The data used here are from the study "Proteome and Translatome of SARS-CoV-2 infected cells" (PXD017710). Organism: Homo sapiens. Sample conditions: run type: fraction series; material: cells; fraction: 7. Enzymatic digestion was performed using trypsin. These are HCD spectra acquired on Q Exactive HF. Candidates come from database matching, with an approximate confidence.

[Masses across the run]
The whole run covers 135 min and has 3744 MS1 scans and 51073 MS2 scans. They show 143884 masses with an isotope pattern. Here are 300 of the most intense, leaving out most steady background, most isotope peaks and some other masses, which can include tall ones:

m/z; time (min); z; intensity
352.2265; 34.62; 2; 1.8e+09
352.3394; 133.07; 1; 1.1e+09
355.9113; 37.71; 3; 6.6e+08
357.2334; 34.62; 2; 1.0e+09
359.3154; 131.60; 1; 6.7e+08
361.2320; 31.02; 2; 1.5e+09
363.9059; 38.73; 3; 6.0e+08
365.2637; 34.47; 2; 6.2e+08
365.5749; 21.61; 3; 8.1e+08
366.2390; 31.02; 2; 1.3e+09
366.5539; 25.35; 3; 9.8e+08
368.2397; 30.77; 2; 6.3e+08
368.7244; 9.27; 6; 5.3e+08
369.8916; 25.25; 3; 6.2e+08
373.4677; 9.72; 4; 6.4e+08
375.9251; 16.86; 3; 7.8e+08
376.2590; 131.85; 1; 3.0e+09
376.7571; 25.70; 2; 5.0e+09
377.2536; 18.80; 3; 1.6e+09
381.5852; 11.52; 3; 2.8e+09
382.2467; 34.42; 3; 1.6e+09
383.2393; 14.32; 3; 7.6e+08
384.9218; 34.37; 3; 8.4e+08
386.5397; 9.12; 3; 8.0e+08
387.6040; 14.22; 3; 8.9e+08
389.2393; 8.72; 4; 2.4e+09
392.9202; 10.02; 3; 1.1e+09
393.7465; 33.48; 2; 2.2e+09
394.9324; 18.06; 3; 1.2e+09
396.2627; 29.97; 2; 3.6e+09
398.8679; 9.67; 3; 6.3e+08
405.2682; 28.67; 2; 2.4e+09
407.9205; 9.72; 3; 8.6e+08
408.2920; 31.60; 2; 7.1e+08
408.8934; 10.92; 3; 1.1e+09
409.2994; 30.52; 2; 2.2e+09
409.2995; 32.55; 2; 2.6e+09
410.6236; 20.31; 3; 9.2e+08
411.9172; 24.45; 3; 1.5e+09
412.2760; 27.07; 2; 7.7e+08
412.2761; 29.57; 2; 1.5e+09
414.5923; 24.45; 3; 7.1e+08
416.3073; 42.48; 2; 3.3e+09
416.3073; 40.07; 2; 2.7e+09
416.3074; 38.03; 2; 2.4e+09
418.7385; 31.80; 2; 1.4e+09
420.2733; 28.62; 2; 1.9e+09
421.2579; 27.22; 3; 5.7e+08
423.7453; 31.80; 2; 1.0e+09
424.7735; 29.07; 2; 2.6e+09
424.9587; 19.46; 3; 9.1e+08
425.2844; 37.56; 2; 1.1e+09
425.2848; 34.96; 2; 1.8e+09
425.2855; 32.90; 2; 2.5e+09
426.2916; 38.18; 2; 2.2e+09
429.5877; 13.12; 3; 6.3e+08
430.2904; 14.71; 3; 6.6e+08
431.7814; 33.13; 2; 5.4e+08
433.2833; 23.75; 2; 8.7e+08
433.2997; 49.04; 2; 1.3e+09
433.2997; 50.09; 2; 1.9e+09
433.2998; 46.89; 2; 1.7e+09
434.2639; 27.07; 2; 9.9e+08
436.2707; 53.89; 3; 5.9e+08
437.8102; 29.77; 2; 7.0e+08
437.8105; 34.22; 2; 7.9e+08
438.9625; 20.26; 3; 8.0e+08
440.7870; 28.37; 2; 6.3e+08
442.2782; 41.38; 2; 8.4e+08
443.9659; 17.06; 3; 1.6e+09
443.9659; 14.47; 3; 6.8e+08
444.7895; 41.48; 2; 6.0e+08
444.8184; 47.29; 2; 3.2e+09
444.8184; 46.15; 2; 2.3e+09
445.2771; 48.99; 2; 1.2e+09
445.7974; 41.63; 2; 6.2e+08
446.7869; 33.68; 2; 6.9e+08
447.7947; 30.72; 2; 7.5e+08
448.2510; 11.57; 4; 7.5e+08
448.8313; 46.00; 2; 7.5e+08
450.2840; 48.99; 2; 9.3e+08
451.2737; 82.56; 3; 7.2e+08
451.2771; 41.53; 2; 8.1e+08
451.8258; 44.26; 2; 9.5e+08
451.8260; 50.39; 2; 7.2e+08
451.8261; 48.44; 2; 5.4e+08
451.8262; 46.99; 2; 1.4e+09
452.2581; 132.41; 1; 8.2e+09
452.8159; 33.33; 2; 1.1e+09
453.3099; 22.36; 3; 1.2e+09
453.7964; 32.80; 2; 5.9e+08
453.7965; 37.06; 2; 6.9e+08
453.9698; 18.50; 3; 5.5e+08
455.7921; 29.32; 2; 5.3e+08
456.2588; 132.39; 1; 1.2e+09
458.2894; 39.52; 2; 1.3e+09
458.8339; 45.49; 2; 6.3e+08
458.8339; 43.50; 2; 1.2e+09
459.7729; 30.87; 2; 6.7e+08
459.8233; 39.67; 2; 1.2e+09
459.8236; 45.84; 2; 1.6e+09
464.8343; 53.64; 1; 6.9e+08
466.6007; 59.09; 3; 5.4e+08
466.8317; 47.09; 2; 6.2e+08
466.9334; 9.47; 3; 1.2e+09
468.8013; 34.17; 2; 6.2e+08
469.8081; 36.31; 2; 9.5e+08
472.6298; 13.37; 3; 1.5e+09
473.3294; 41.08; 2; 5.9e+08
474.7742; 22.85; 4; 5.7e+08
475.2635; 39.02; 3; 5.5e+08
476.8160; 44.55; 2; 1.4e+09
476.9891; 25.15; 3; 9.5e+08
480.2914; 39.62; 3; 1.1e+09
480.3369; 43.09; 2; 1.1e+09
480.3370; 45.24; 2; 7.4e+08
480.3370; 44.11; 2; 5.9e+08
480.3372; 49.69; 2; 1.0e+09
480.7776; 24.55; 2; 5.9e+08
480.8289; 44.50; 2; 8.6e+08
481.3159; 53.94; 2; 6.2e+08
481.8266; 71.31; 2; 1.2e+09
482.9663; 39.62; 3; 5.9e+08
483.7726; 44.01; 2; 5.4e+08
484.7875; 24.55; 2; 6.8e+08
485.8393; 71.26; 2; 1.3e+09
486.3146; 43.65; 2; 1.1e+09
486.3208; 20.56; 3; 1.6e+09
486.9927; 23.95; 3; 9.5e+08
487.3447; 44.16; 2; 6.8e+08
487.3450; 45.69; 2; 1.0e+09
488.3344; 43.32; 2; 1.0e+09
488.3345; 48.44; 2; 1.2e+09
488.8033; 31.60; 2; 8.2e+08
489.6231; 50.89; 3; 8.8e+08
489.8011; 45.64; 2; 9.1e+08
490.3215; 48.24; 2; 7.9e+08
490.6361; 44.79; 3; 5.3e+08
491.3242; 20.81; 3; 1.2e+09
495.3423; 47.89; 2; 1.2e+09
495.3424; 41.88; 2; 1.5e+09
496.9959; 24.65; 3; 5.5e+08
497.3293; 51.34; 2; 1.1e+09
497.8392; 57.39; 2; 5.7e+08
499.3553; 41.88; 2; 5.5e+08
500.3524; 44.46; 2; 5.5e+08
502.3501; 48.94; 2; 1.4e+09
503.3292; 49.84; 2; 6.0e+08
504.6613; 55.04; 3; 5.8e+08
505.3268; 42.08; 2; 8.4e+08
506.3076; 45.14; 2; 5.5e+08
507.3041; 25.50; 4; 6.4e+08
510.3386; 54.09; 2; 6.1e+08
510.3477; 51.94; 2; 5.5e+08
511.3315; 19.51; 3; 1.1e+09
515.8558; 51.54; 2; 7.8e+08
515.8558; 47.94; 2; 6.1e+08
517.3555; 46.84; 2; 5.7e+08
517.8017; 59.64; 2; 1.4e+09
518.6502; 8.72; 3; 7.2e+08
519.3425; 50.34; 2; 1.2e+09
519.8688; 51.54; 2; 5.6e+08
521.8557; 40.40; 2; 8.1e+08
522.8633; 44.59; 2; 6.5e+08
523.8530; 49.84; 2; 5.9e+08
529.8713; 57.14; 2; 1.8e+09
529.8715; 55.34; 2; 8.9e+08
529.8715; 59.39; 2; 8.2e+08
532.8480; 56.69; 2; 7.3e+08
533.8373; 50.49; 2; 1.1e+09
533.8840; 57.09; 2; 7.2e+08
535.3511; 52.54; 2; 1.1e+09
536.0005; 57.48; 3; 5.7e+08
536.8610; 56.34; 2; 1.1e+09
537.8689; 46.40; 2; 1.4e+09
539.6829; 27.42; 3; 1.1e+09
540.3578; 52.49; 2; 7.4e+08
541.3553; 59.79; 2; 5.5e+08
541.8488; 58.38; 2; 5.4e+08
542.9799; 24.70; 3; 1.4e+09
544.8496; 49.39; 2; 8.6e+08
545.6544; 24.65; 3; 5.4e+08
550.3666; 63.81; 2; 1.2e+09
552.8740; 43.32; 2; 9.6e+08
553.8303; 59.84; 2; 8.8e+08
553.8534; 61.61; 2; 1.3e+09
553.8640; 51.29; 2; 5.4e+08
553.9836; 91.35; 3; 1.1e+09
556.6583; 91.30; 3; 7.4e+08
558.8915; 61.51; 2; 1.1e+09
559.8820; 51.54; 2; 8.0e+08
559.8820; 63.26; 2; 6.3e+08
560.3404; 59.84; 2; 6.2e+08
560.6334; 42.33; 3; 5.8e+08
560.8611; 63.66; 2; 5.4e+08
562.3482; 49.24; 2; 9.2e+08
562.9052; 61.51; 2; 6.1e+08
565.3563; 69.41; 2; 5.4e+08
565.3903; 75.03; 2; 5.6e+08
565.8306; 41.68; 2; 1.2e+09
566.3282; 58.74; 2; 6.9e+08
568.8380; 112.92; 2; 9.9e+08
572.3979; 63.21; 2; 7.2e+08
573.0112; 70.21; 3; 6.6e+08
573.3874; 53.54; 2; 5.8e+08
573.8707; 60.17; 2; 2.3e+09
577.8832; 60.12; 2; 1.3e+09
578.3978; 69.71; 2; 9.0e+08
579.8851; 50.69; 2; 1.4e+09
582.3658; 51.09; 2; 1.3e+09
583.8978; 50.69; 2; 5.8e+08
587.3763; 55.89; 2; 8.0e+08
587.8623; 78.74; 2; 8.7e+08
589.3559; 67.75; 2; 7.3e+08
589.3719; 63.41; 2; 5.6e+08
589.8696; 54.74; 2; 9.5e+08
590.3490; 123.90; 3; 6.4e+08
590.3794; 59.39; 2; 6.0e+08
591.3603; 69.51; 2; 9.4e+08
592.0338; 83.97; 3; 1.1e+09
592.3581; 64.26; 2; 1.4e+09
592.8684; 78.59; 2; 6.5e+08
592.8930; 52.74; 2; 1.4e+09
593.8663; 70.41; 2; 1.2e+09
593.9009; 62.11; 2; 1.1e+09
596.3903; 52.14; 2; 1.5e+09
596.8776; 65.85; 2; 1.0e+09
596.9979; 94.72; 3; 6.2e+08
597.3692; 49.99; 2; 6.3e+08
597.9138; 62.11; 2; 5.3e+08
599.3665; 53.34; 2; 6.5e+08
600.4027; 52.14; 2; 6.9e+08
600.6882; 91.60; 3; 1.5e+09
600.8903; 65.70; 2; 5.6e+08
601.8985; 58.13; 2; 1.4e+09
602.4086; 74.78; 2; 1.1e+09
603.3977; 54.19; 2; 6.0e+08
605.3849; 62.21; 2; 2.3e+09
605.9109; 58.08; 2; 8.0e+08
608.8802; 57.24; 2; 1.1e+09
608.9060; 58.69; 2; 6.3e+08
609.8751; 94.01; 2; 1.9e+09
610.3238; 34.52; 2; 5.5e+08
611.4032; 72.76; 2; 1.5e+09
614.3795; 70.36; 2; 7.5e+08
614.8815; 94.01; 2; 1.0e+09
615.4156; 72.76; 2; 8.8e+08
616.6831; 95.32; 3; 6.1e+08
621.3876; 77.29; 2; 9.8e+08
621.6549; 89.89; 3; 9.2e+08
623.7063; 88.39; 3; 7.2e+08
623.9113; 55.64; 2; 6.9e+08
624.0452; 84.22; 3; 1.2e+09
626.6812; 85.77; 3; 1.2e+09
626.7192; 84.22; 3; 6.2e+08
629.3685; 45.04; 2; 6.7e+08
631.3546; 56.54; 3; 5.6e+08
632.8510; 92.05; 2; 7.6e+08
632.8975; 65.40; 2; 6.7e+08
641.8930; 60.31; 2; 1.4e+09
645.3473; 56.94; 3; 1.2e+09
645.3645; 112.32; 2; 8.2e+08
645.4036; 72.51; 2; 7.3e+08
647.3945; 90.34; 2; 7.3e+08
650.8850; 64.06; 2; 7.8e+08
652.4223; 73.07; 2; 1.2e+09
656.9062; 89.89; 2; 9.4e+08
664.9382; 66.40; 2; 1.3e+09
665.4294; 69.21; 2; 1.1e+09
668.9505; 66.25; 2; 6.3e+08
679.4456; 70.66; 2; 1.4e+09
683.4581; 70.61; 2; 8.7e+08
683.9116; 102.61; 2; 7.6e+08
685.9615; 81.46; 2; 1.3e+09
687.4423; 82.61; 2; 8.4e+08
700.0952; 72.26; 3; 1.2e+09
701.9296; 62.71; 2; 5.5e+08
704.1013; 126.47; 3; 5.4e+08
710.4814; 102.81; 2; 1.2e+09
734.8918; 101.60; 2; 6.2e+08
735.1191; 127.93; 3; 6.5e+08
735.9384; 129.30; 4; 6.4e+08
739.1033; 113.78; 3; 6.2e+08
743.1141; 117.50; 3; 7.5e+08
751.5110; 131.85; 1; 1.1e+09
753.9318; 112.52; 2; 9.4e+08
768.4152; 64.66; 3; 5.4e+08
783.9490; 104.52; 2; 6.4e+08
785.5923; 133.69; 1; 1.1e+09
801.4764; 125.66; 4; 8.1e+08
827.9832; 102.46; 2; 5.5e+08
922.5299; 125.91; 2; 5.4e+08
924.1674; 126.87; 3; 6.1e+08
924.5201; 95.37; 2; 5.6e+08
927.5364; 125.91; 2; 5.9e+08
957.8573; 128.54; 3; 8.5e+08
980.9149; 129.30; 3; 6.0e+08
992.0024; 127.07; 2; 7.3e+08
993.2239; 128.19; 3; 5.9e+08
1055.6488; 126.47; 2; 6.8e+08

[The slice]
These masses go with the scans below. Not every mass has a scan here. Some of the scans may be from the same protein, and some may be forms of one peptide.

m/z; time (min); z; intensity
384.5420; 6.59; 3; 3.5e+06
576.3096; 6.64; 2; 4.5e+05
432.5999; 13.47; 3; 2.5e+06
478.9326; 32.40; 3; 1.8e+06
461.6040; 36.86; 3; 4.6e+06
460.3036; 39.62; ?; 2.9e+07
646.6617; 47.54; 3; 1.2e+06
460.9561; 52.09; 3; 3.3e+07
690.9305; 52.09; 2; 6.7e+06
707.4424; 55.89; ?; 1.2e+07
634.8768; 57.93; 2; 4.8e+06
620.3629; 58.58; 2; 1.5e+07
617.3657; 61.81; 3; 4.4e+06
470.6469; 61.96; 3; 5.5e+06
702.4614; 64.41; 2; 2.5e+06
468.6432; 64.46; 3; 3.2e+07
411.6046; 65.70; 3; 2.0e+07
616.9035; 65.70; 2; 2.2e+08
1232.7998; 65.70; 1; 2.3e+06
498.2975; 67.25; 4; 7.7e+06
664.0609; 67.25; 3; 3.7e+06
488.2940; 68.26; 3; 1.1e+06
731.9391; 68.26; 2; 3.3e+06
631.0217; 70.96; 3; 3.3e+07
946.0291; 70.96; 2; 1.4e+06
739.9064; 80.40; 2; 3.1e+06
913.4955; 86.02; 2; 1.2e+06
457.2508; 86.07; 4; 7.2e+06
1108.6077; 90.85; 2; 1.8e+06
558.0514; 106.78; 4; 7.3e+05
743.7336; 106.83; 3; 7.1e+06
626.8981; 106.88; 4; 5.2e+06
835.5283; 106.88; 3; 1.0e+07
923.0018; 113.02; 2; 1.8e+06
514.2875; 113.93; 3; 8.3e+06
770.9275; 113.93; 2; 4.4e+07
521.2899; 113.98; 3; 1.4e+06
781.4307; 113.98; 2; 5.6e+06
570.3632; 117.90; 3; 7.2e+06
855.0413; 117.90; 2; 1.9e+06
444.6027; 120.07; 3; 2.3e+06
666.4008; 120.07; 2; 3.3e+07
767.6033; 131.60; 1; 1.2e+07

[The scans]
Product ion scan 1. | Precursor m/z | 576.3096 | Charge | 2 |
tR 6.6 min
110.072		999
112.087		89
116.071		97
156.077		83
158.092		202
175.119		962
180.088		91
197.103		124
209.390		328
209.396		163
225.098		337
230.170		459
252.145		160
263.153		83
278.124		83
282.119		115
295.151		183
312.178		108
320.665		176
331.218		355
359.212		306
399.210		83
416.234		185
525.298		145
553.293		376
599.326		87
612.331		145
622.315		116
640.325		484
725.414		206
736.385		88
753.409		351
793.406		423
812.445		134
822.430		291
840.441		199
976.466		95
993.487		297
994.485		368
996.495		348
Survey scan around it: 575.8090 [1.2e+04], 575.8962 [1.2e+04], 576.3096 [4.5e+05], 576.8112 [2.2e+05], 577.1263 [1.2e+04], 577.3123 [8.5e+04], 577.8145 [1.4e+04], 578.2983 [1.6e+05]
Suggested sequence: (tmt)-EGHSLSHR - 99%
What each peak is:
110.072  Imm-H
175.119  y1
640.325  b4
230.170  cleaved tag
793.406  y7
553.293  b3
331.218  a1
753.409  b5
225.098  internal-HS
359.212  b1
822.430  b6-H2O
725.414  a5
158.092  y1-NH3
840.441  b6
416.234  b2
295.151  y2-NH3
320.665  b4++
525.298  a3
612.331  a4
812.445  a6
197.103  internal-HS-CO
622.315  b4-H2O
282.119  internal-GHS
312.178  y2
112.087  Imm-R-NH3
736.385  y6
599.326  y5
399.210  y3

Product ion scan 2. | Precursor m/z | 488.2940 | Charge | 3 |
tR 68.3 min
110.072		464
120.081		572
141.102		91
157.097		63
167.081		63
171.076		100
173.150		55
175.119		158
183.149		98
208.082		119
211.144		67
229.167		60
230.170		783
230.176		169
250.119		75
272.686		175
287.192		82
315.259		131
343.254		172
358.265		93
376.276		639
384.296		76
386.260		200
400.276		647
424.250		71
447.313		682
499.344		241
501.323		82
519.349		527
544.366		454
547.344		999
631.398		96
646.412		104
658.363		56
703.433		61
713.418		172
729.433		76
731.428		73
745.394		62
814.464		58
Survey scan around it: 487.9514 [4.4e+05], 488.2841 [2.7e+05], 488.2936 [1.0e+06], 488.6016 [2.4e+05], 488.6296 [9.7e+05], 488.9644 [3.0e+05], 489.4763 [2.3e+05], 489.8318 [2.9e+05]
Suggested sequence: (tmt)-IGFPSTSPAK(tmt) - 99%
What each peak is:
547.344  b3
230.170  cleaved tag
447.313  y2
400.276  b2
376.276  y1
120.081  Imm-F
519.349  a3
544.366  y3
272.686  y3++
713.418  b5-H2O
343.254  b1
315.259  a1
631.398  y4
358.265  y1-H2O
731.428  b5
703.433  a5
814.464  b6-H2O
Probable co-eluting peptide: (tmt)-GVLFASGQNLAR (3+), giving y1 175.119, b2 386.260, b3 499.344, b4 646.412, y6 658.363, y7 745.394

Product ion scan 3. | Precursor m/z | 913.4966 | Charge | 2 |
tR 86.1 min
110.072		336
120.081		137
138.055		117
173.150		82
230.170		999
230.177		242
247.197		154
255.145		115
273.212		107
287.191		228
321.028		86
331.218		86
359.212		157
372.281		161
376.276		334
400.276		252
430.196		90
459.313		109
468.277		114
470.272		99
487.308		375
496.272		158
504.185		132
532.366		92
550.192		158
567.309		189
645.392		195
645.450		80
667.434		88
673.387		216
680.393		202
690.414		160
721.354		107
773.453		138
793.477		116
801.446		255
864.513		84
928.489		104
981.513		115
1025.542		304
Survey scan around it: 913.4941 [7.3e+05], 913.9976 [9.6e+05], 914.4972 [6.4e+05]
Suggested sequence: (tmt)-GLSWQPPPYTPTPR - 99%
What each peak is:
230.170  cleaved tag
487.308  b3
1025.542  y9
801.446  b5
400.276  b2
287.191  b1
673.387  b4
645.392  a4
372.281  a2
773.453  a5
255.145  y2-NH3
459.313  a3
928.489  y8
470.272  y4

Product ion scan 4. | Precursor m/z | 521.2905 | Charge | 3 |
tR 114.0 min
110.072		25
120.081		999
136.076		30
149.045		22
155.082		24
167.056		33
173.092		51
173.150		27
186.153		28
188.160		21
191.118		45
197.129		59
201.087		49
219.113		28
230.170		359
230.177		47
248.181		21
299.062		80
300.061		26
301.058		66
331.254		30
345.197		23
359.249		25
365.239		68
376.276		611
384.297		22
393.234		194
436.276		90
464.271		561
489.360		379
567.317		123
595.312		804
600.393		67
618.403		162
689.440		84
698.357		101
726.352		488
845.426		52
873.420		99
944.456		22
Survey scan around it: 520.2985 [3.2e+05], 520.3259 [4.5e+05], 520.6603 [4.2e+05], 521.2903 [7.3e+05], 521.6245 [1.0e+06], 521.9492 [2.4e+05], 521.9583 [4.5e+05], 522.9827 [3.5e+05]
Suggested sequence: (tmt)-YAMMFAELK(tmt) - 99%
What each peak is:
120.081  Imm-F
595.312  b3
376.276  y1
464.271  b2
726.352  b4
489.360  y2
230.170  cleaved tag
393.234  b1
618.403  y3
567.317  a3
698.357  a4
873.420  b5
436.276  a2
689.440  y4
365.239  a1
600.393  y3-H2O
845.426  a5
173.092  internal-AE-CO
201.087  internal-AE
191.118  internal-FA-CO
136.076  Imm-Y
219.113  internal-FA
359.249  y1-NH3
944.456  b6

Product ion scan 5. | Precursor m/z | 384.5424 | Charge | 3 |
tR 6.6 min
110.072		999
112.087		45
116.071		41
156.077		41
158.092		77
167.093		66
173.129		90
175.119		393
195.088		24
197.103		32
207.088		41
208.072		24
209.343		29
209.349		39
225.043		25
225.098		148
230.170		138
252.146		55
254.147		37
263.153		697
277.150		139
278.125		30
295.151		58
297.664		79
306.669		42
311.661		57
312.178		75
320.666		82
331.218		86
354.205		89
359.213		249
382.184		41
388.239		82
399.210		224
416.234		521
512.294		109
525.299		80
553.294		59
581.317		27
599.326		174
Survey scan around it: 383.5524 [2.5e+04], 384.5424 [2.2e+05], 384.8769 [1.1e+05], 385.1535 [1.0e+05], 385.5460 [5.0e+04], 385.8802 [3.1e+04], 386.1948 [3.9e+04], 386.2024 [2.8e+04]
The same neutral mass as scan 1, in a different charge state and at about the same time. Shared peaks include that scan's b1, b2, b3, b4++, y1, y2, y3 and y5.
Suggested sequence: (tmt)-EGHSLSHR - 99%
What each peak is:
110.072  Imm-H
416.234  b2
175.119  y1
359.213  b1
399.210  y3
599.326  y5
225.098  internal-HS
277.150  b3++
230.170  cleaved tag
512.294  y4
331.218  a1
388.239  a2
320.666  b4++
525.299  a3
158.092  y1-NH3
312.178  y2
167.093  internal-GH-CO
553.294  b3
295.151  y2-NH3
311.661  b4-H2O++
112.087  Imm-R-NH3
382.184  y3-NH3
207.088  internal-HS-H2O
197.103  internal-HS-CO
581.317  y5-H2O
195.088  internal-GH

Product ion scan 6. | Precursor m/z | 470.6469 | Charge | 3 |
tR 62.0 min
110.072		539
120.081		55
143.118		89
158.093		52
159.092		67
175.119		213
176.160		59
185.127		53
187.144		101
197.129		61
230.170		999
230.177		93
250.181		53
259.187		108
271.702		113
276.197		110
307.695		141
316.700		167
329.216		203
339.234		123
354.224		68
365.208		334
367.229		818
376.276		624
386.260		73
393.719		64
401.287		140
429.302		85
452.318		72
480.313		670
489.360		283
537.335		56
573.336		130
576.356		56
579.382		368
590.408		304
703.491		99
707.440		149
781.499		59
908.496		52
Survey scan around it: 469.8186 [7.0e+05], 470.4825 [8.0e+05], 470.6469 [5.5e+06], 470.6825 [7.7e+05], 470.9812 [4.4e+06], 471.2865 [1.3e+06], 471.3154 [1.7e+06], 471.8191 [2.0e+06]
Suggested sequence: (tmt)-HLVQITIK(tmt) - 99%
What each peak is:
230.170  cleaved tag
367.229  b1
480.313  b2
376.276  y1
110.072  Imm-H
579.382  b3
590.408  y3
489.360  y2
707.440  b4
339.234  a1
703.491  y4
452.318  a2
354.224  b4++

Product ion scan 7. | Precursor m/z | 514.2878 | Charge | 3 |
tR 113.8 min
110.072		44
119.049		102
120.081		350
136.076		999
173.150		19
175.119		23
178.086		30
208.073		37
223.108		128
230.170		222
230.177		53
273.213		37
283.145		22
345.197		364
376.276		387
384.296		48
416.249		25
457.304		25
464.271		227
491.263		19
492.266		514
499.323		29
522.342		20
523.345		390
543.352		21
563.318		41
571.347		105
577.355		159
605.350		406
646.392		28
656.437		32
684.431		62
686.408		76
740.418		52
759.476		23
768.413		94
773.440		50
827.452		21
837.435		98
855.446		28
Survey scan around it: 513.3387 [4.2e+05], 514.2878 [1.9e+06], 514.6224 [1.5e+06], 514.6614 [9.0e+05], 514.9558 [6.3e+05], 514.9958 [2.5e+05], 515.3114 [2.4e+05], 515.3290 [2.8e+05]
Suggested sequence: (tmt)-DFLYSYFK(tmt) - 99%
What each peak is:
136.076  Imm-Y
492.266  b2
605.350  b3
523.345  y2
376.276  y1
345.197  b1
120.081  Imm-F
464.271  a2
230.170  cleaved tag
577.355  a3
837.435  b5-H2O
768.413  b4
686.408  y3
740.418  a4
773.440  y4
855.446  b5
827.452  a5

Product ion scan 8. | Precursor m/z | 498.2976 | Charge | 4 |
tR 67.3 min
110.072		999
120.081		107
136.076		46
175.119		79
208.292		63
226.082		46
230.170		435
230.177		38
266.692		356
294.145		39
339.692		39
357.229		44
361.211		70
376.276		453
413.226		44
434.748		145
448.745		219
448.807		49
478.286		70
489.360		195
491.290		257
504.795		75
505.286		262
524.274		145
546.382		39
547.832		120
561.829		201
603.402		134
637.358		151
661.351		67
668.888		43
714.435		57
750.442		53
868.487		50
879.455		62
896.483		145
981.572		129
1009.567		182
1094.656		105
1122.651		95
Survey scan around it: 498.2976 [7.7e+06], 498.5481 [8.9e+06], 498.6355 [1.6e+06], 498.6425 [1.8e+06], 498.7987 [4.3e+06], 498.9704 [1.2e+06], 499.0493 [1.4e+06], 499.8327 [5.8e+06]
Suggested sequence: (tmt)-YREFAILHQNLK(tmt) - 99%
What each peak is:
110.072  Imm-H
376.276  y1
230.170  cleaved tag
505.286  b6++
448.745  b5++
561.829  b7++
489.360  y2
1009.567  b6
896.483  b5
603.402  y3
981.572  a6
120.081  Imm-F
1094.656  a7
1122.651  b7
661.351  b3-NH3
879.455  b5-NH3
714.435  y4-NH3
868.487  a5
136.076  Imm-Y
413.226  b4++
339.692  b3++

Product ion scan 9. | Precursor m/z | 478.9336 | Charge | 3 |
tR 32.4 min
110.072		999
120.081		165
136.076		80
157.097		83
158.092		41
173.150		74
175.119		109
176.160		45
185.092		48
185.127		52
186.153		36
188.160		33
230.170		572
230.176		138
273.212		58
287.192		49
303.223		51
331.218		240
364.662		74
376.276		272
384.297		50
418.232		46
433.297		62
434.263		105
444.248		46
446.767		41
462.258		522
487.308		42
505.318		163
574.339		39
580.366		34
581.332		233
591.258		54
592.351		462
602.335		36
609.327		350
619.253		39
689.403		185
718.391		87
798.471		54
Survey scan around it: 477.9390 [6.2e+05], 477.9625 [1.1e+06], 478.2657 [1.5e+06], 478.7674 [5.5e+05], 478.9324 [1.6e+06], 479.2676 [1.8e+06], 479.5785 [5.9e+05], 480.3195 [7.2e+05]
Suggested sequence: (tmt)-TMFHPSEK(tmt) - 99%
What each peak is:
110.072  Imm-H
230.170  cleaved tag
462.258  b2
592.351  y3
609.327  b3
376.276  y1
331.218  b1
581.332  a3
689.403  y4
120.081  Imm-F
505.318  y2
434.263  a2
157.097  internal-PS-CO
303.223  a1
185.092  internal-PS
444.248  b2-H2O
487.308  y2-H2O
574.339  y3-H2O

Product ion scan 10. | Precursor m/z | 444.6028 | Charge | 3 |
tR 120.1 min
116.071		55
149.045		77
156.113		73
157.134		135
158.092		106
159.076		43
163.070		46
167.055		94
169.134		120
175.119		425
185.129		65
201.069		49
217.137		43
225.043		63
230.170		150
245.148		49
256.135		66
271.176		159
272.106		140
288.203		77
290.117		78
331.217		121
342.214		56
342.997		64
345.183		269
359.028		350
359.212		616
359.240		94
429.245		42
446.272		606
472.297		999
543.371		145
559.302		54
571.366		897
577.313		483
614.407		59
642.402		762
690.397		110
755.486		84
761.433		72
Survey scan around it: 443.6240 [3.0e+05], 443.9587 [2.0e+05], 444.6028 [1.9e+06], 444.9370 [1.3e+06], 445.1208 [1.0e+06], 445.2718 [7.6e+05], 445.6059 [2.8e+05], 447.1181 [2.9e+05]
Suggested sequence: (tmt)-ELVALMSAIR - 99%
What each peak is:
472.297  b2
571.366  b3
642.402  b4
359.212  b1
446.272  y4
577.313  y5
175.119  y1
271.176  y2-NH3
230.170  cleaved tag
543.371  a3
272.106  internal-MSA-H2O
157.134  internal-AL-CO
331.217  a1
690.397  y6
158.092  y1-NH3
359.240  y3
755.486  b5
290.117  internal-MSA
288.203  y2
761.433  y7
185.129  internal-AL
614.407  a4
342.214  y3-NH3
559.302  y5-H2O
159.076  internal-SA
429.245  y4-NH3

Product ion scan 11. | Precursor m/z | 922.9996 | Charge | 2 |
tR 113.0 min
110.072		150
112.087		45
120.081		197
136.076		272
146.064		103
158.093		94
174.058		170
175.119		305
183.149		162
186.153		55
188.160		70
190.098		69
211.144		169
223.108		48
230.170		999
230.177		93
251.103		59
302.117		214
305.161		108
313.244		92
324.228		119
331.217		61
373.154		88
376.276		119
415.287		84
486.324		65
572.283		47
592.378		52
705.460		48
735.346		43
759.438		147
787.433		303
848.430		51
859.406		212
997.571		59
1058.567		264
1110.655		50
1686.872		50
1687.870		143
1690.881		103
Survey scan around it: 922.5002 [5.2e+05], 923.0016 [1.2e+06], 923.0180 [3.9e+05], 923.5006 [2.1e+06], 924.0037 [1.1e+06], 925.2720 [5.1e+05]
Suggested sequence: (ac)-MQAGK(tmt)PILYSYFR - 99%
What each peak is:
230.170  cleaved tag
175.119  y1
787.433  b5
136.076  Imm-Y
1058.567  y8
302.117  b2
120.081  Imm-F
174.058  b1
211.144  internal-PI
183.149  internal-PI-CO
759.438  a5
324.228  internal-PIL
305.161  y2-NH3
146.064  a1
158.093  y1-NH3
373.154  b3
415.287  internal-GK(tmt)
486.324  internal-AGK(tmt)
251.103  internal-YS
997.571  b7
848.430  y6
1110.655  b8
223.108  internal-YS-CO
572.283  y4
112.087  Imm-R-NH3
735.346  y5

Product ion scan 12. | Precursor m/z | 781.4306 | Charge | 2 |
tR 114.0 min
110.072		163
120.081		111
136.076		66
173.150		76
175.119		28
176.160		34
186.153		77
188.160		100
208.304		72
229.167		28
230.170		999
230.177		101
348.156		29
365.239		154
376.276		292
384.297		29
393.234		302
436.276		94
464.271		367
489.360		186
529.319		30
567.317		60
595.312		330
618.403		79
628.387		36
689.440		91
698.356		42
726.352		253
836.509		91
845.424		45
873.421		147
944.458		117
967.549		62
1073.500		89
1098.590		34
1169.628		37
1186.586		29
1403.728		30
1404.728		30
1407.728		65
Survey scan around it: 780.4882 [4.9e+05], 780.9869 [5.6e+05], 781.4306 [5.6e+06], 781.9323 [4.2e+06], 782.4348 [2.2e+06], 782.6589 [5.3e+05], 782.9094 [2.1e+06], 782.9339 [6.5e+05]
The same neutral mass as scan 4, at another charge and at about the same time. Shared peaks include scan 4's b3, b4, b5, b6, y1, y2, y3 and y4.
Suggested sequence: (tmt)-YAMMFAELK(tmt) - 99%
What each peak is:
230.170  cleaved tag
464.271  b2
595.312  b3
393.234  b1
376.276  y1
726.352  b4
489.360  y2
365.239  a1
873.421  b5
944.458  b6
120.081  Imm-F
436.276  a2
836.509  y5
689.440  y4
1073.500  b7
618.403  y3
136.076  Imm-Y
967.549  y6
567.317  a3
845.424  a5
698.356  a4
1169.628  y8
1098.590  y7
348.156  internal-FAE
1186.586  b8

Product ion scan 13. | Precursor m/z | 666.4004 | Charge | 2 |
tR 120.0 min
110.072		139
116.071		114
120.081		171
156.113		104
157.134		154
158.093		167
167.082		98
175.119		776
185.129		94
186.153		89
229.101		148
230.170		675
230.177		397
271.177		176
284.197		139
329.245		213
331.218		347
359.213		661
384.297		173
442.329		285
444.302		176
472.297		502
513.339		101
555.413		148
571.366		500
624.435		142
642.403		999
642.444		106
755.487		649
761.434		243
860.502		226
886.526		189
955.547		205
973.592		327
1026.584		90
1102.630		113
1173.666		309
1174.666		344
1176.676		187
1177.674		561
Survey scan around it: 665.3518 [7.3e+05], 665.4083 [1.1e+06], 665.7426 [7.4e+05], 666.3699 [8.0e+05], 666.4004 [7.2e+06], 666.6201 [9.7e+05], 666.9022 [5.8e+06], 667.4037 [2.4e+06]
Same neutral mass as scan 10, at another charge and at about the same time. The peaks in common include that scan's b1, b2, b3, b4, b5, y1 and y7.
Suggested sequence: (tmt)-ELVALMSAIR - 99%
What each peak is:
642.403  b4
175.119  y1
230.170  cleaved tag
359.213  b1
755.487  b5
472.297  b2
571.366  b3
331.218  a1
973.592  y9
761.434  y7
860.502  y8
955.547  b7-H2O
886.526  b6
271.177  y2-NH3
444.302  a2
158.093  y1-NH3
157.134  internal-AL-CO
284.197  internal-LVA
185.129  internal-AL
1026.584  b8-H2O

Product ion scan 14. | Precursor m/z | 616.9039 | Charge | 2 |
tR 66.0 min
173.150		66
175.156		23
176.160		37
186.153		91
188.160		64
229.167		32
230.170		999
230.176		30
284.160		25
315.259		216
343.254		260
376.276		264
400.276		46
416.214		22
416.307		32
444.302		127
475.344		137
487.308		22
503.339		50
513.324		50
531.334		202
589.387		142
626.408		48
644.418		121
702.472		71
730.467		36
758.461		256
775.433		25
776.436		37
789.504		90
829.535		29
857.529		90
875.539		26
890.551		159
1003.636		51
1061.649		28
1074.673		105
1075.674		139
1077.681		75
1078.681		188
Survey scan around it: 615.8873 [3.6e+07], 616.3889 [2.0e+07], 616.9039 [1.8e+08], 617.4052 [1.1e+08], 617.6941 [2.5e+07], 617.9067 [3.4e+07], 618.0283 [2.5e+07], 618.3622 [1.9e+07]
Suggested sequence: (tmt)-LTSLNVK(tmt) - 99%
What each peak is:
230.170  cleaved tag
376.276  y1
343.254  b1
758.461  b5
315.259  a1
531.334  b3
890.551  y6
589.387  y3
475.344  y2
444.302  b2
644.418  b4
789.504  y5
857.529  b6
702.472  y4
503.339  a3
513.324  b3-H2O
626.408  b4-H2O
730.467  a5
416.307  a2
829.535  a6
416.214  internal-TSLN

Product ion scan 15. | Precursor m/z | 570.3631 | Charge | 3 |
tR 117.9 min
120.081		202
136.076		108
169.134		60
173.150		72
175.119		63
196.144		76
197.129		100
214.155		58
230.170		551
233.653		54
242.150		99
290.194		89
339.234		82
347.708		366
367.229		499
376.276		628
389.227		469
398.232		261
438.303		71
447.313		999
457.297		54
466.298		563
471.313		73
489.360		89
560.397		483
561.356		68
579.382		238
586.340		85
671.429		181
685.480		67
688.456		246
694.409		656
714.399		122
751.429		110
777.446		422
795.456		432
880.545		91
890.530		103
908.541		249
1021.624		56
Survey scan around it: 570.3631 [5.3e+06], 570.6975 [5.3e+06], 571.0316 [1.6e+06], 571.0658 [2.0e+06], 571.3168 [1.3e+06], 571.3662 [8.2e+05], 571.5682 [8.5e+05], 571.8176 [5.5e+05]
Suggested sequence: (tmt)-HVLDTLIQLAK(tmt) - 99%
What each peak is:
447.313  y2
694.409  b4
376.276  y1
466.298  b2
230.170  cleaved tag
367.229  b1
560.397  y3
389.227  b5-H2O++
795.456  b5
777.446  b5-H2O
347.708  b4++
398.232  b5++
908.541  b6
688.456  y4
579.382  b3
671.429  y4-NH3
890.530  b6-H2O
242.150  internal-IQ
880.545  a6
290.194  b3++
339.234  a1
438.303  a2
214.155  internal-IQ-CO
1021.624  b7
233.653  b2++

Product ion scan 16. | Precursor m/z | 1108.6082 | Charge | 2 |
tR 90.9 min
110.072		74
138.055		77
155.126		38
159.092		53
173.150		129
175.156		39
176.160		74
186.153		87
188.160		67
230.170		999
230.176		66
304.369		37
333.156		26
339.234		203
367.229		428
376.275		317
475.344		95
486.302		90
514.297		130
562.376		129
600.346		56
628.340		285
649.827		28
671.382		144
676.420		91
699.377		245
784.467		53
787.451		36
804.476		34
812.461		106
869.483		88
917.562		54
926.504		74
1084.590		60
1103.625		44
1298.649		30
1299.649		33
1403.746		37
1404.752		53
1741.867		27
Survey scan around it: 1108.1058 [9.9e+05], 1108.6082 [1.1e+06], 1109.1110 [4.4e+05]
Suggested sequence: (tmt)-HFNALGGWGELQNSVK(tmt) selected as M+1 - 99%
What each peak is:
230.170  cleaved tag
367.229  b1
376.275  y1
628.340  b3
699.377  b4
339.234  a1
671.382  a4
514.297  b2
562.376  y3
812.461  b5
475.344  y2
676.420  y4
486.302  a2
869.483  b6
926.504  b7
110.072  Imm-H
600.346  a3
917.562  y6
784.467  a5
1404.752  y11 isotope
159.092  Imm-W
1103.625  y8
1403.746  y11
787.451  y5-NH3
804.476  y5
1299.649  b10 isotope
1298.649  b10
649.827  b10++
333.156  internal-FNA

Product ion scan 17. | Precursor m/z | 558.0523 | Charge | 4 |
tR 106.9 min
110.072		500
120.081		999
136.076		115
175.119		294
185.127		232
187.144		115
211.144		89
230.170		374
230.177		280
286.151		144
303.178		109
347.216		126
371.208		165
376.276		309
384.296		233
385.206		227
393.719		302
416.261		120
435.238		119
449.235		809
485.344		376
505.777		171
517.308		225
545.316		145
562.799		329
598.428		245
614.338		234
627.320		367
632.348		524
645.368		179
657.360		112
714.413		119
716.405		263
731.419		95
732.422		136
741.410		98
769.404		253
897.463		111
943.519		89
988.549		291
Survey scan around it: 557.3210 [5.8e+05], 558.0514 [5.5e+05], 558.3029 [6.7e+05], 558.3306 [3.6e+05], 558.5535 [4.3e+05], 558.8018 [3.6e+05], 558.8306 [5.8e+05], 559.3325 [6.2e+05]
Suggested sequence: (tmt)-DLSSHQLNEFLAQTLQR - 99%
What each peak is:
120.081  Imm-F
449.235  b6++
632.348  b4
110.072  Imm-H
230.170  cleaved tag
627.320  b9++
562.799  b8++
175.119  y1
716.405  y6
769.404  b5
614.338  b4-H2O
185.127  internal-LA
385.206  b5++
517.308  y4
645.368  y5
505.777  b7++
545.316  b3
286.151  y2-NH3
416.261  y3
897.463  b6
303.178  y2
741.410  a5

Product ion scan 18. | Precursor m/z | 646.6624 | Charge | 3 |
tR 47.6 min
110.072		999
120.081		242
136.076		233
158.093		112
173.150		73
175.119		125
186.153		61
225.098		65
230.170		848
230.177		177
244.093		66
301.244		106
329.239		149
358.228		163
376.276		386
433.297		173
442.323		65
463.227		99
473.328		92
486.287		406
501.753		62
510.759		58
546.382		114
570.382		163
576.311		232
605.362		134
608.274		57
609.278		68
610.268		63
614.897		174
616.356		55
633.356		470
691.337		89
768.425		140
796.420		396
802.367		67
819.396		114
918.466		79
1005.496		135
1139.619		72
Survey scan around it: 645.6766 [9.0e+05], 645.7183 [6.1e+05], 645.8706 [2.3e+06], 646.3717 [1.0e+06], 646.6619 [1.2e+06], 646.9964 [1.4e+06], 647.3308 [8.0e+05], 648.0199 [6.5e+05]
Suggested sequence: (tmt)-QQFYHSVQDLSGGSR - 99%
What each peak is:
110.072  Imm-H
230.170  cleaved tag
633.356  b3
486.287  b2
796.420  b4
120.081  Imm-F
136.076  Imm-Y
576.311  y6
358.228  b1
768.425  a4
1005.496  y10
605.362  a3
175.119  y1
819.396  y8
158.093  y1-NH3
463.227  y5
691.337  y7
918.466  y9
802.367  y8-NH3
244.093  internal-QD
225.098  internal-HS
501.753  b6-H2O++
510.759  b6++

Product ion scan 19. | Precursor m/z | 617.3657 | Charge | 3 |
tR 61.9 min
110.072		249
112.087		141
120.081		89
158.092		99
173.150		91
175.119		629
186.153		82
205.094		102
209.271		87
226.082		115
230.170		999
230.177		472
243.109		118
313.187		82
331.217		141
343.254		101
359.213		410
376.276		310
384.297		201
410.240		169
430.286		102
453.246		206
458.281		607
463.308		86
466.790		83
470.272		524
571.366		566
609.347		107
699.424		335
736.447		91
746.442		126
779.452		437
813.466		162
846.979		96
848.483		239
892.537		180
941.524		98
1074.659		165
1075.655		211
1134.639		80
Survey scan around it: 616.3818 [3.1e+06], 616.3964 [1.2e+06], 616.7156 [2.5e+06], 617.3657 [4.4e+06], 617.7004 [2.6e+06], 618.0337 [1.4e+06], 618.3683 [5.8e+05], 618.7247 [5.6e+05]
Suggested sequence: (tmt)-EVLQNQLGIRPPTR - 99%
What each peak is:
230.170  cleaved tag
175.119  y1
458.281  b2
571.366  b3
470.272  y4
779.452  y7-NH3
359.213  b1
699.424  b4
453.246  y4-NH3
892.537  y8-NH3
813.466  b5
112.087  Imm-R-NH3
331.217  a1
746.442  y13++
243.109  internal-QN
609.347  y5-NH3
430.286  a2
158.092  y1-NH3
941.524  b6
1134.639  y10-NH3

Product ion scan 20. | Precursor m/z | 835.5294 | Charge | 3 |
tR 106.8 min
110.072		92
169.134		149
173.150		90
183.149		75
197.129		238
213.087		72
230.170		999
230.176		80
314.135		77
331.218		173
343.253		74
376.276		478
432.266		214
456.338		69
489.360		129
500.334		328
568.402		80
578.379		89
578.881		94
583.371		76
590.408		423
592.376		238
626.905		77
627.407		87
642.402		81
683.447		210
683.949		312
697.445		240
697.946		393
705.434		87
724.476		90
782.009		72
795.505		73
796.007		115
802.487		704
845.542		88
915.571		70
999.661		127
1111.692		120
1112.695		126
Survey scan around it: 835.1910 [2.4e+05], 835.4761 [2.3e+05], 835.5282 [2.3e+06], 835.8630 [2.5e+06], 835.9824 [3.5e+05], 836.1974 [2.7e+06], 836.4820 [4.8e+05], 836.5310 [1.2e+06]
Suggested sequence: (tmt)-TTPLK(tmt)PSPLPVIPDTIK(tmt) - 99%
What each peak is:
230.170  cleaved tag
802.487  y5
376.276  y1
590.408  y3
697.946  b9++ isotope
500.334  b5++
697.445  b9++
592.376  b7++
197.129  internal-PV
432.266  b2
331.218  b1
169.134  internal-PV-CO
489.360  y2
999.661  b5
1112.695  y8 isotope
1111.692  y8
796.007  b11++ isotope
705.434  y4
642.402  b4
568.402  internal-PLK(tmt)
314.135  internal-PDT
583.371  b7-H2O++
795.505  b11++
213.087  internal-PD
915.571  y6

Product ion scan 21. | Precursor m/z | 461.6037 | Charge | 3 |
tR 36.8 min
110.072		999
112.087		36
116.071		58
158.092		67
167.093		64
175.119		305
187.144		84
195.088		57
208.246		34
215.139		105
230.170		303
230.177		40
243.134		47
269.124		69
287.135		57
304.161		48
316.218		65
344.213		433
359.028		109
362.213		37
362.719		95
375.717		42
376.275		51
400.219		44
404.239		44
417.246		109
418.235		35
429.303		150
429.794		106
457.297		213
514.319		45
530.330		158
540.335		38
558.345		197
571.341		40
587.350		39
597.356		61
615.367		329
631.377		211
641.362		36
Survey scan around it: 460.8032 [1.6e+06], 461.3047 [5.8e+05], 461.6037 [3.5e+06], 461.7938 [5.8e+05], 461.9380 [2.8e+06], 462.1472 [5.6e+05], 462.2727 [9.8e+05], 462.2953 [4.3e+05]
Suggested sequence: (tmt)-NITGHTLLER - 99%
What each peak is:
110.072  Imm-H
344.213  b1
615.367  b4
175.119  y1
230.170  cleaved tag
457.297  b2
631.377  y5
558.345  b3
530.330  y4
429.303  a2
417.246  y3
215.139  internal-IT
187.144  internal-IT-CO
158.092  y1-NH3
316.218  a1
167.093  internal-GH-CO
597.356  b4-H2O
287.135  y2-NH3
195.088  internal-GH
304.161  y2
243.134  internal-LE
400.219  y3-NH3
375.717  y6-H2O++
112.087  Imm-R-NH3
418.235  b6-H2O++

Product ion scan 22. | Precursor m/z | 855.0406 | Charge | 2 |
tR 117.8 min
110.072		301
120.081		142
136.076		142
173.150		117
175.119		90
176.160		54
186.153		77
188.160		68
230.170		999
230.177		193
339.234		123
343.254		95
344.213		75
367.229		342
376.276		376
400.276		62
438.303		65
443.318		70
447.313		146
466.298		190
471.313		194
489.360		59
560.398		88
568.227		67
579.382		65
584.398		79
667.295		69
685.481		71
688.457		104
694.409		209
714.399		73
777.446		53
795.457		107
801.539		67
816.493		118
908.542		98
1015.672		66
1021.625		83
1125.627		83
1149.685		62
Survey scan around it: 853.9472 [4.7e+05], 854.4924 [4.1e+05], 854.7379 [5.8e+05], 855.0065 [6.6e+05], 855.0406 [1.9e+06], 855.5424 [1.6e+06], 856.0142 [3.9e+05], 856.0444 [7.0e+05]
Same neutral mass as scan 15, in a different charge state and at about the same time. The peaks in common include that scan's b4, b5, b6, b7, y1, y2, y3 and y4.
Suggested sequence: (tmt)-HVLDTLIQLAK(tmt) - 99%
What each peak is:
230.170  cleaved tag
376.276  y1
367.229  b1
110.072  Imm-H
694.409  b4
466.298  b2
447.313  y2
339.234  a1
795.457  b5
688.457  y4
908.542  b6
560.398  y3
1021.625  b7
801.539  y5
1015.672  y7
579.382  b3
438.303  a2
1149.685  b8
777.446  b5-H2O
Probable co-eluting peptide: (tmt)-LGALPPDIGTLGSLR (2+), giving y1 175.119, b2 400.276, b3 471.313, b4 584.398, y8 816.493, y11 1125.627

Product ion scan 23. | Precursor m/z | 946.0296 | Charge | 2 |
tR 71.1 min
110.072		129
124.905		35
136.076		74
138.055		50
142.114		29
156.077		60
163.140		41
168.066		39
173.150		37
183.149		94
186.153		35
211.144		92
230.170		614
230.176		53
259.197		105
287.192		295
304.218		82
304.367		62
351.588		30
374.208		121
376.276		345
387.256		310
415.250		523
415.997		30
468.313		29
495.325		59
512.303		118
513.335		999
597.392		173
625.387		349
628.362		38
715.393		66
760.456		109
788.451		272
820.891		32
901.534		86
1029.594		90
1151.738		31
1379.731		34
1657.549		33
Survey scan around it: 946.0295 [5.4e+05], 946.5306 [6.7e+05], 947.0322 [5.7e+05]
Suggested sequence: (tmt)-GQPIYIQFSN(deam)HK(tmt) - 99%
What each peak is:
513.335  y2
230.170  cleaved tag
415.250  b2
625.387  b4
376.276  y1
387.256  a2
287.192  b1
788.451  b5
597.392  a4
110.072  Imm-H
374.208  internal-PIY
512.303  b3
760.456  a5
259.197  a1
183.149  internal-PI-CO
211.144  internal-PI
1029.594  b7
901.534  b6
136.076  Imm-Y
715.393  y4
495.325  y2-H2O
628.362  y3

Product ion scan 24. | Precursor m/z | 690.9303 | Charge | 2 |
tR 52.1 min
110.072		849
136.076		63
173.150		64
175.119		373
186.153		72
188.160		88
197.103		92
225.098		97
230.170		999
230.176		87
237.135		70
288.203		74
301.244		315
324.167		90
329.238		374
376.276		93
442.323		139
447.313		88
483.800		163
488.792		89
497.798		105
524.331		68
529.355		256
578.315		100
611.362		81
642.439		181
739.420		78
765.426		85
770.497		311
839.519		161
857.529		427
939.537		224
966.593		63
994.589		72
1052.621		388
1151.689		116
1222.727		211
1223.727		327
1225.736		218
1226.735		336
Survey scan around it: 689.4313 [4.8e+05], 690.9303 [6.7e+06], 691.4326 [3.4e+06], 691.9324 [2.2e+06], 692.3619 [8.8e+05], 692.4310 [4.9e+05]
Suggested sequence: (tmt)-VLSIQSHVIR - 99%
What each peak is:
230.170  cleaved tag
110.072  Imm-H
857.529  b6
1052.621  y9
329.238  b1
175.119  y1
301.244  a1
770.497  b5
529.355  b3
939.537  y8
642.439  b4
839.519  b6-H2O
442.323  b2
497.798  b7++
225.098  internal-SH
197.103  internal-SH-CO
324.167  internal-SHV
488.792  b7-H2O++
611.362  y5
739.420  y6
288.203  y2
994.589  b7
237.135  internal-HV
524.331  y4
966.593  a7

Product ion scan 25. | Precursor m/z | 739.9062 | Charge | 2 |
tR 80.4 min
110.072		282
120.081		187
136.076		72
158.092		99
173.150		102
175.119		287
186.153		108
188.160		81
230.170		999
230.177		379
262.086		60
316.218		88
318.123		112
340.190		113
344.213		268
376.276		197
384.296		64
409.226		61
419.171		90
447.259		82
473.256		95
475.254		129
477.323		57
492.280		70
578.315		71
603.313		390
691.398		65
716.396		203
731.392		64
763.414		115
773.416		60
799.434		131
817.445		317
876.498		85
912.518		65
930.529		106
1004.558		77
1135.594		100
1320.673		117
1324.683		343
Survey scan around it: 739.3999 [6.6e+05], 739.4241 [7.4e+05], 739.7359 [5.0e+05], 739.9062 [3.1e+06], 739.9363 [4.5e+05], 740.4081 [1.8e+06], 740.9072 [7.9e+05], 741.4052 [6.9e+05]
Suggested sequence: (tmt)-NMQITILTC(cam)R - 99%
What each peak is:
230.170  cleaved tag
603.313  b3
817.445  b5
175.119  y1
344.213  b1
716.396  b4
799.434  b5-H2O
475.254  b2
763.414  y6
318.123  y2-NH3
930.529  b6
1135.594  y9
158.092  y1-NH3
419.171  y3-NH3
316.218  a1
876.498  y7
447.259  a2
1004.558  y8
912.518  b6-H2O
731.392  parent-NH3++
262.086  internal-TC(cam)

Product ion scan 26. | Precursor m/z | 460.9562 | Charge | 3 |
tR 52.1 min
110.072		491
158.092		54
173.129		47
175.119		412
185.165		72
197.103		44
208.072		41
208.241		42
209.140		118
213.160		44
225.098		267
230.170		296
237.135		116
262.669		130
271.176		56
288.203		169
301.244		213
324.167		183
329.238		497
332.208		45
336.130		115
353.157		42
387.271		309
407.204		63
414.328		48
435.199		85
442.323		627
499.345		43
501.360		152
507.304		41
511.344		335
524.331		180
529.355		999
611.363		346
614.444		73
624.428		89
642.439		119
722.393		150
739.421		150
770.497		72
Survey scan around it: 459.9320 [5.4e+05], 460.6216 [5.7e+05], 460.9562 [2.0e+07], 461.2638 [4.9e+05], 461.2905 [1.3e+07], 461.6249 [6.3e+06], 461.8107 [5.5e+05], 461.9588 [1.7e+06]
Same neutral mass as scan 24, at another charge and at about the same time. The peaks in common include scan 24's b3, b4, b5, y1, y2, y4, y5 and y6.
Suggested sequence: (tmt)-VLSIQSHVIR - 99%
What each peak is:
529.355  b3
442.323  b2
329.238  b1
110.072  Imm-H
175.119  y1
611.363  y5
511.344  b3-H2O
387.271  y3
230.170  cleaved tag
225.098  internal-SH
301.244  a1
324.167  internal-SHV
524.331  y4
288.203  y2
501.360  a3
739.421  y6
722.393  y6-NH3
262.669  y4++
642.439  b4
209.140  internal-HV-CO
237.135  internal-HV
624.428  b4-H2O
614.444  a4
770.497  b5
185.165  internal-VI-CO
271.176  y2-NH3
158.092  y1-NH3
414.328  a2
213.160  internal-VI
197.103  internal-SH-CO
353.157  internal-QSH
507.304  y4-NH3

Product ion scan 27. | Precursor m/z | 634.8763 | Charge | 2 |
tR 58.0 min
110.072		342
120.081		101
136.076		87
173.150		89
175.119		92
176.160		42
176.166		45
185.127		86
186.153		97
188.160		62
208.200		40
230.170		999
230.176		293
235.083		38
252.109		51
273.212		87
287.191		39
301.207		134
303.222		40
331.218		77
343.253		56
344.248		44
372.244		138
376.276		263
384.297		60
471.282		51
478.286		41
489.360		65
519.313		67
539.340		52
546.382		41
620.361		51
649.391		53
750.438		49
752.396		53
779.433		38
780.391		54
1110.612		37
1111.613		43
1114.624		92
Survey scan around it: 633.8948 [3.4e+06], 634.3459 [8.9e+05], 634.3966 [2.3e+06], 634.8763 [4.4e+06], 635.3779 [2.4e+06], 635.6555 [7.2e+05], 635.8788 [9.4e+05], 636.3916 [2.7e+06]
Suggested sequence: (tmt)-AAFTC(cam)IK(tmt) - 99%
What each peak is:
230.170  cleaved tag
376.276  y1
372.244  b2
301.207  b1
120.081  Imm-F
273.212  a1
519.313  b3
489.360  y2
780.391  b5
649.391  y3
752.396  a5
620.361  b4
750.438  y4
344.248  a2

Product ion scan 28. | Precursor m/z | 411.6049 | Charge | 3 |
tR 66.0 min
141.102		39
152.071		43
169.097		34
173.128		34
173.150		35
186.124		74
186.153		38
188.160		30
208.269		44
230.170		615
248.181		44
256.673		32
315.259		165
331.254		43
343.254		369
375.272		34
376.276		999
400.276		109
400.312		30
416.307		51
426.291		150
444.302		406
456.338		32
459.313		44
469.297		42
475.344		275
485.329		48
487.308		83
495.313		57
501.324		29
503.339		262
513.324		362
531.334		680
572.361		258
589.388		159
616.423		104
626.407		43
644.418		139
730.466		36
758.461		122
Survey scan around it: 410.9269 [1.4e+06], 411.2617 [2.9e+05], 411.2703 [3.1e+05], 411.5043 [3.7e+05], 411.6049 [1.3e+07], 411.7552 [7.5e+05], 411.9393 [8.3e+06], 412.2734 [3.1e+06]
The same neutral mass as scan 14, in a different charge state and at about the same time. The peaks in common include scan 14's b1, b2, b3, b4, b5, y1, y2 and y3.
Suggested sequence: (tmt)-LTSLNVK(tmt) - 99%
What each peak is:
376.276  y1
531.334  b3
230.170  cleaved tag
444.302  b2
343.254  b1
513.324  b3-H2O
475.344  y2
503.339  a3
572.361  y3-NH3
315.259  a1
589.388  y3
426.291  b2-H2O
644.418  b4
758.461  b5
616.423  a4
416.307  a2
626.407  b4-H2O
730.466  a5

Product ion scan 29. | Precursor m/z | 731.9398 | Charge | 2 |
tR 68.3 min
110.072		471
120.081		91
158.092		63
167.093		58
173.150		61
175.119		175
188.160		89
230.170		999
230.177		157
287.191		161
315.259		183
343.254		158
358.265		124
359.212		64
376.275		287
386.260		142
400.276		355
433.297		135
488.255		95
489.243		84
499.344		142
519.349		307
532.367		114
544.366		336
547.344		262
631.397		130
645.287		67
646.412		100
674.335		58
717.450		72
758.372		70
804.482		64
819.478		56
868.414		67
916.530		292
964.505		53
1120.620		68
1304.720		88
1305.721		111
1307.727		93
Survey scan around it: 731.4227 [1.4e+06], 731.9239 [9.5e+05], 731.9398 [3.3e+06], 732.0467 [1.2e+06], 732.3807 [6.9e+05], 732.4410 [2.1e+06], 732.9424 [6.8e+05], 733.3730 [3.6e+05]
The same neutral mass as scan 2, in a different charge state and at about the same time. Shared peaks include scan 2's b1, b2, b3, y1, y3 and y4.
Suggested sequence: (tmt)-IGFPSTSPAK(tmt) - 99%
What each peak is:
230.170  cleaved tag
400.276  b2
544.366  y3
519.349  a3
916.530  y7
376.275  y1
547.344  b3
315.259  a1
343.254  b1
631.397  y4
358.265  y1-H2O
120.081  Imm-F
1120.620  y9
819.478  y6
Probable co-eluting peptide: (tmt)-GVLFASGQNLAR (2+), giving y1 175.119, b2 386.260, b3 499.344, b4 646.412, b5 717.450, b6 804.482

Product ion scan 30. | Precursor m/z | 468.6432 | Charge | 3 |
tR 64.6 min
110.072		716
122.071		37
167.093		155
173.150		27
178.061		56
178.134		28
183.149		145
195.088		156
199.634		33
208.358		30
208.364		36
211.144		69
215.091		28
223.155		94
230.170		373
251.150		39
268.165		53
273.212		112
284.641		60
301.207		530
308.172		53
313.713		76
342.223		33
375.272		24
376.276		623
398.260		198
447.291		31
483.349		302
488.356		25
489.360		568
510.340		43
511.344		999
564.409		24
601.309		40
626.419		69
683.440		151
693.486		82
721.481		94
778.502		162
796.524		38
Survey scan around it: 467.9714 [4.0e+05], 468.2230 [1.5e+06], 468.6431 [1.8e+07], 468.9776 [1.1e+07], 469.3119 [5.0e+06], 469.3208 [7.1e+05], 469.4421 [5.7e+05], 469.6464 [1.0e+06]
Suggested sequence: (tmt)-APLPLGHIK(tmt) - 99%
What each peak is:
511.344  b3
110.072  Imm-H
376.276  y1
489.360  y2
301.207  b1
230.170  cleaved tag
483.349  a3
398.260  b2
778.502  b6
195.088  internal-GH
167.093  internal-GH-CO
683.440  y4
183.149  internal-PL-CO
273.212  a1
223.155  internal-HI-CO
721.481  b5
693.486  a5
313.713  y3++
211.144  internal-PL
626.419  y3
268.165  internal-PLG
308.172  internal-LGH
251.150  internal-HI
796.524  y5
342.223  y4++
447.291  y6++

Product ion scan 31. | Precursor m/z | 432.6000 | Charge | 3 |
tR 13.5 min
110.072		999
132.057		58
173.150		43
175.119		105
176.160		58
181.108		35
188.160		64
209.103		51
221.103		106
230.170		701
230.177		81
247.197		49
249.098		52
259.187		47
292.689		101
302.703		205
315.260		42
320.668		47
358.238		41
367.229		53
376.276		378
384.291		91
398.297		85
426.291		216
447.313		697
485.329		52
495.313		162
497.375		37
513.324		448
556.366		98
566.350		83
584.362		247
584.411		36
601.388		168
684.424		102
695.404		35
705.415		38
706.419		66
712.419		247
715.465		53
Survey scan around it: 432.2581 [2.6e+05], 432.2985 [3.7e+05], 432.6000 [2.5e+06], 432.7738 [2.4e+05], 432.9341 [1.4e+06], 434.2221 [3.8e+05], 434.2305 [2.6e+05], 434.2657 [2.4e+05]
Suggested sequence: (tmt)-PVSAQHAK(tmt) - 99%
What each peak is:
110.072  Imm-H
230.170  cleaved tag
447.313  y2
513.324  b3
376.276  y1
584.362  b4
712.419  b5
426.291  b2
495.313  b3-H2O
684.424  a5
292.689  y3++
556.366  a4
398.297  a2
566.350  b4-H2O
485.329  a3
209.103  internal-HA
181.108  internal-HA-CO

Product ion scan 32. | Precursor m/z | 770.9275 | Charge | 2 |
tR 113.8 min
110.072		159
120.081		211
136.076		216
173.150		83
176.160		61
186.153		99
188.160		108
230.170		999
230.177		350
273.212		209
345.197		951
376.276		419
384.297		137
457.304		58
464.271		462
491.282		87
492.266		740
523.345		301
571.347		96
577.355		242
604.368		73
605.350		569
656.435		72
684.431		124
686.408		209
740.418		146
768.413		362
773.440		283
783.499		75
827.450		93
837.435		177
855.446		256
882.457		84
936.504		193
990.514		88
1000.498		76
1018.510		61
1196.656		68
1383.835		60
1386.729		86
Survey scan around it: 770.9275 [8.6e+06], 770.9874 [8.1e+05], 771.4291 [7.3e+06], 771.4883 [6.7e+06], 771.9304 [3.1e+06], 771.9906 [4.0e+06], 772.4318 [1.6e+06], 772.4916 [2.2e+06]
Same neutral mass as scan 7, at another charge and at about the same time. The peaks in common include scan 7's b2, b3, b4, b5, y1, y2, y3 and y4.
Suggested sequence: (tmt)-DFLYSYFK(tmt) - 99%
What each peak is:
230.170  cleaved tag
345.197  b1
492.266  b2
605.350  b3
464.271  a2
376.276  y1
768.413  b4
523.345  y2
773.440  y4
855.446  b5
577.355  a3
136.076  Imm-Y
120.081  Imm-F
686.408  y3
936.504  y5
837.435  b5-H2O
740.418  a4
827.450  a5
990.514  a6
1000.498  b6-H2O
1196.656  y7
1018.510  b6

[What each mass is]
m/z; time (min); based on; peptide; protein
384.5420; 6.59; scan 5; (tmt)-EGHSLSHR; ACSF3
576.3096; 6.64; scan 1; (tmt)-EGHSLSHR; ACSF3
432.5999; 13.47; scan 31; (tmt)-PVSAQHAK(tmt); PTBP1
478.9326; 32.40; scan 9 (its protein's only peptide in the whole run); (tmt)-TMFHPSEK(tmt); THADA (rests on one peptide)
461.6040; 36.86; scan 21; (tmt)-NITGHTLLER; ACSF3
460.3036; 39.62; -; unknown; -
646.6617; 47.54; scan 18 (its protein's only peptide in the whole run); (tmt)-QQFYHSVQDLSGGSR; ARAF (rests on one peptide)
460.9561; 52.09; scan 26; (tmt)-VLSIQSHVIR; PDXK
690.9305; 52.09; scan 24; (tmt)-VLSIQSHVIR; PDXK
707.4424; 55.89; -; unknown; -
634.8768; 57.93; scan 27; (tmt)-AAFTC(cam)IK(tmt); HUWE1
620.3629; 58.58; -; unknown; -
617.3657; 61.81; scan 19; (tmt)-EVLQNQLGIRPPTR; HUWE1
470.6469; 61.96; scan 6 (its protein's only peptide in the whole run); (tmt)-HLVQITIK(tmt); MTIF3 (rests on one peptide)
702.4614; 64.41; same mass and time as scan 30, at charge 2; (tmt)-APLPLGHIK(tmt); LTA4H
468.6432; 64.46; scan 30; (tmt)-APLPLGHIK(tmt); LTA4H
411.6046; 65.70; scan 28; (tmt)-LTSLNVK(tmt); PTBP1 (or a close relative)
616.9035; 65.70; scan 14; (tmt)-LTSLNVK(tmt); PTBP1 (or a close relative)
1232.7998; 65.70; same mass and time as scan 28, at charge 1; (tmt)-LTSLNVK(tmt); PTBP1 (or a close relative)
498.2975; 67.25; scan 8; (tmt)-YREFAILHQNLK(tmt); SNX27
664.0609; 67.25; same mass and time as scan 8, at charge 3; (tmt)-YREFAILHQNLK(tmt); SNX27
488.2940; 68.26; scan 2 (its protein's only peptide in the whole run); (tmt)-IGFPSTSPAK(tmt); CLIP2 (rests on one peptide)
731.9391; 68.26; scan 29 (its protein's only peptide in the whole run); (tmt)-IGFPSTSPAK(tmt); CLIP2 (rests on one peptide)
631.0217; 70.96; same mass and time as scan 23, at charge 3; (tmt)-GQPIYIQFSN(deam)HK(tmt); PTBP1
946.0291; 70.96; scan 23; (tmt)-GQPIYIQFSN(deam)HK(tmt); PTBP1
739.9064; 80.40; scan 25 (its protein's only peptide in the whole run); (tmt)-NMQITILTC(cam)R; PSMG1 (rests on one peptide)
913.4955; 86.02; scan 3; (tmt)-GLSWQPPPYTPTPR; HUWE1
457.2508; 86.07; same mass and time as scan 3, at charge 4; (tmt)-GLSWQPPPYTPTPR; HUWE1
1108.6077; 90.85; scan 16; (tmt)-HFNALGGWGELQNSVK(tmt) selected as M+1; LTA4H
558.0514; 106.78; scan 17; (tmt)-DLSSHQLNEFLAQTLQR; LTA4H
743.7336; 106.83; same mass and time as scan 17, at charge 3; (tmt)-DLSSHQLNEFLAQTLQR; LTA4H
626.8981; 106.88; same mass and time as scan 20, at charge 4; (tmt)-TTPLK(tmt)PSPLPVIPDTIK(tmt); HUWE1
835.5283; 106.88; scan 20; (tmt)-TTPLK(tmt)PSPLPVIPDTIK(tmt); HUWE1
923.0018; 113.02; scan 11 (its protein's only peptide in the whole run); (ac)-MQAGK(tmt)PILYSYFR; GSTZ1 (rests on one peptide)
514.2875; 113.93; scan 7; (tmt)-DFLYSYFK(tmt); LTA4H
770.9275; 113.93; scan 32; (tmt)-DFLYSYFK(tmt); LTA4H
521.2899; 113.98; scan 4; (tmt)-YAMMFAELK(tmt); HUWE1
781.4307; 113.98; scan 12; (tmt)-YAMMFAELK(tmt); HUWE1
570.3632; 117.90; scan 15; (tmt)-HVLDTLIQLAK(tmt); HUWE1
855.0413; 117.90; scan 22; (tmt)-HVLDTLIQLAK(tmt); HUWE1
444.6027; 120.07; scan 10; (tmt)-ELVALMSAIR; LTA4H
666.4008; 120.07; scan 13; (tmt)-ELVALMSAIR; LTA4H
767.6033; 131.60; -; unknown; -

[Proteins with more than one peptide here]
- Scans 1, 5 and 21: 2 peptides of Malonate--CoA ligase ACSF3, mitochondrial (ACSF3, Q4G176). These scans cover residues 345-354 and 524-531 of its 576 residues.
- Scans 3, 4, 12, 15, 19, 20, 22 and 27: 6 peptides of E3 ubiquitin-protein ligase HUWE1 (HUWE1, Q7Z6Z7). These scans cover residues 1112-1125, 1248-1254, 1791-1799, 1927-1943, 2983-2996 and 3335-3345 of its 4374 residues.
- Scans 7, 10, 13, 16, 17, 30 and 32: 5 peptides of Leukotriene A-4 hydrolase (LTA4H, P09960). These scans cover residues 166-175, 340-355, 427-434 and 494-519 of its 611 residues.
- Scans 14, 23, 28 and 31: 3 peptides of Polypyrimidine tract-binding protein 1 (PTBP1, P26599). These scans cover residues 123-134, 231-238 and 260-266 of its 557 residues. 1 of the peptides could also come from a close relative.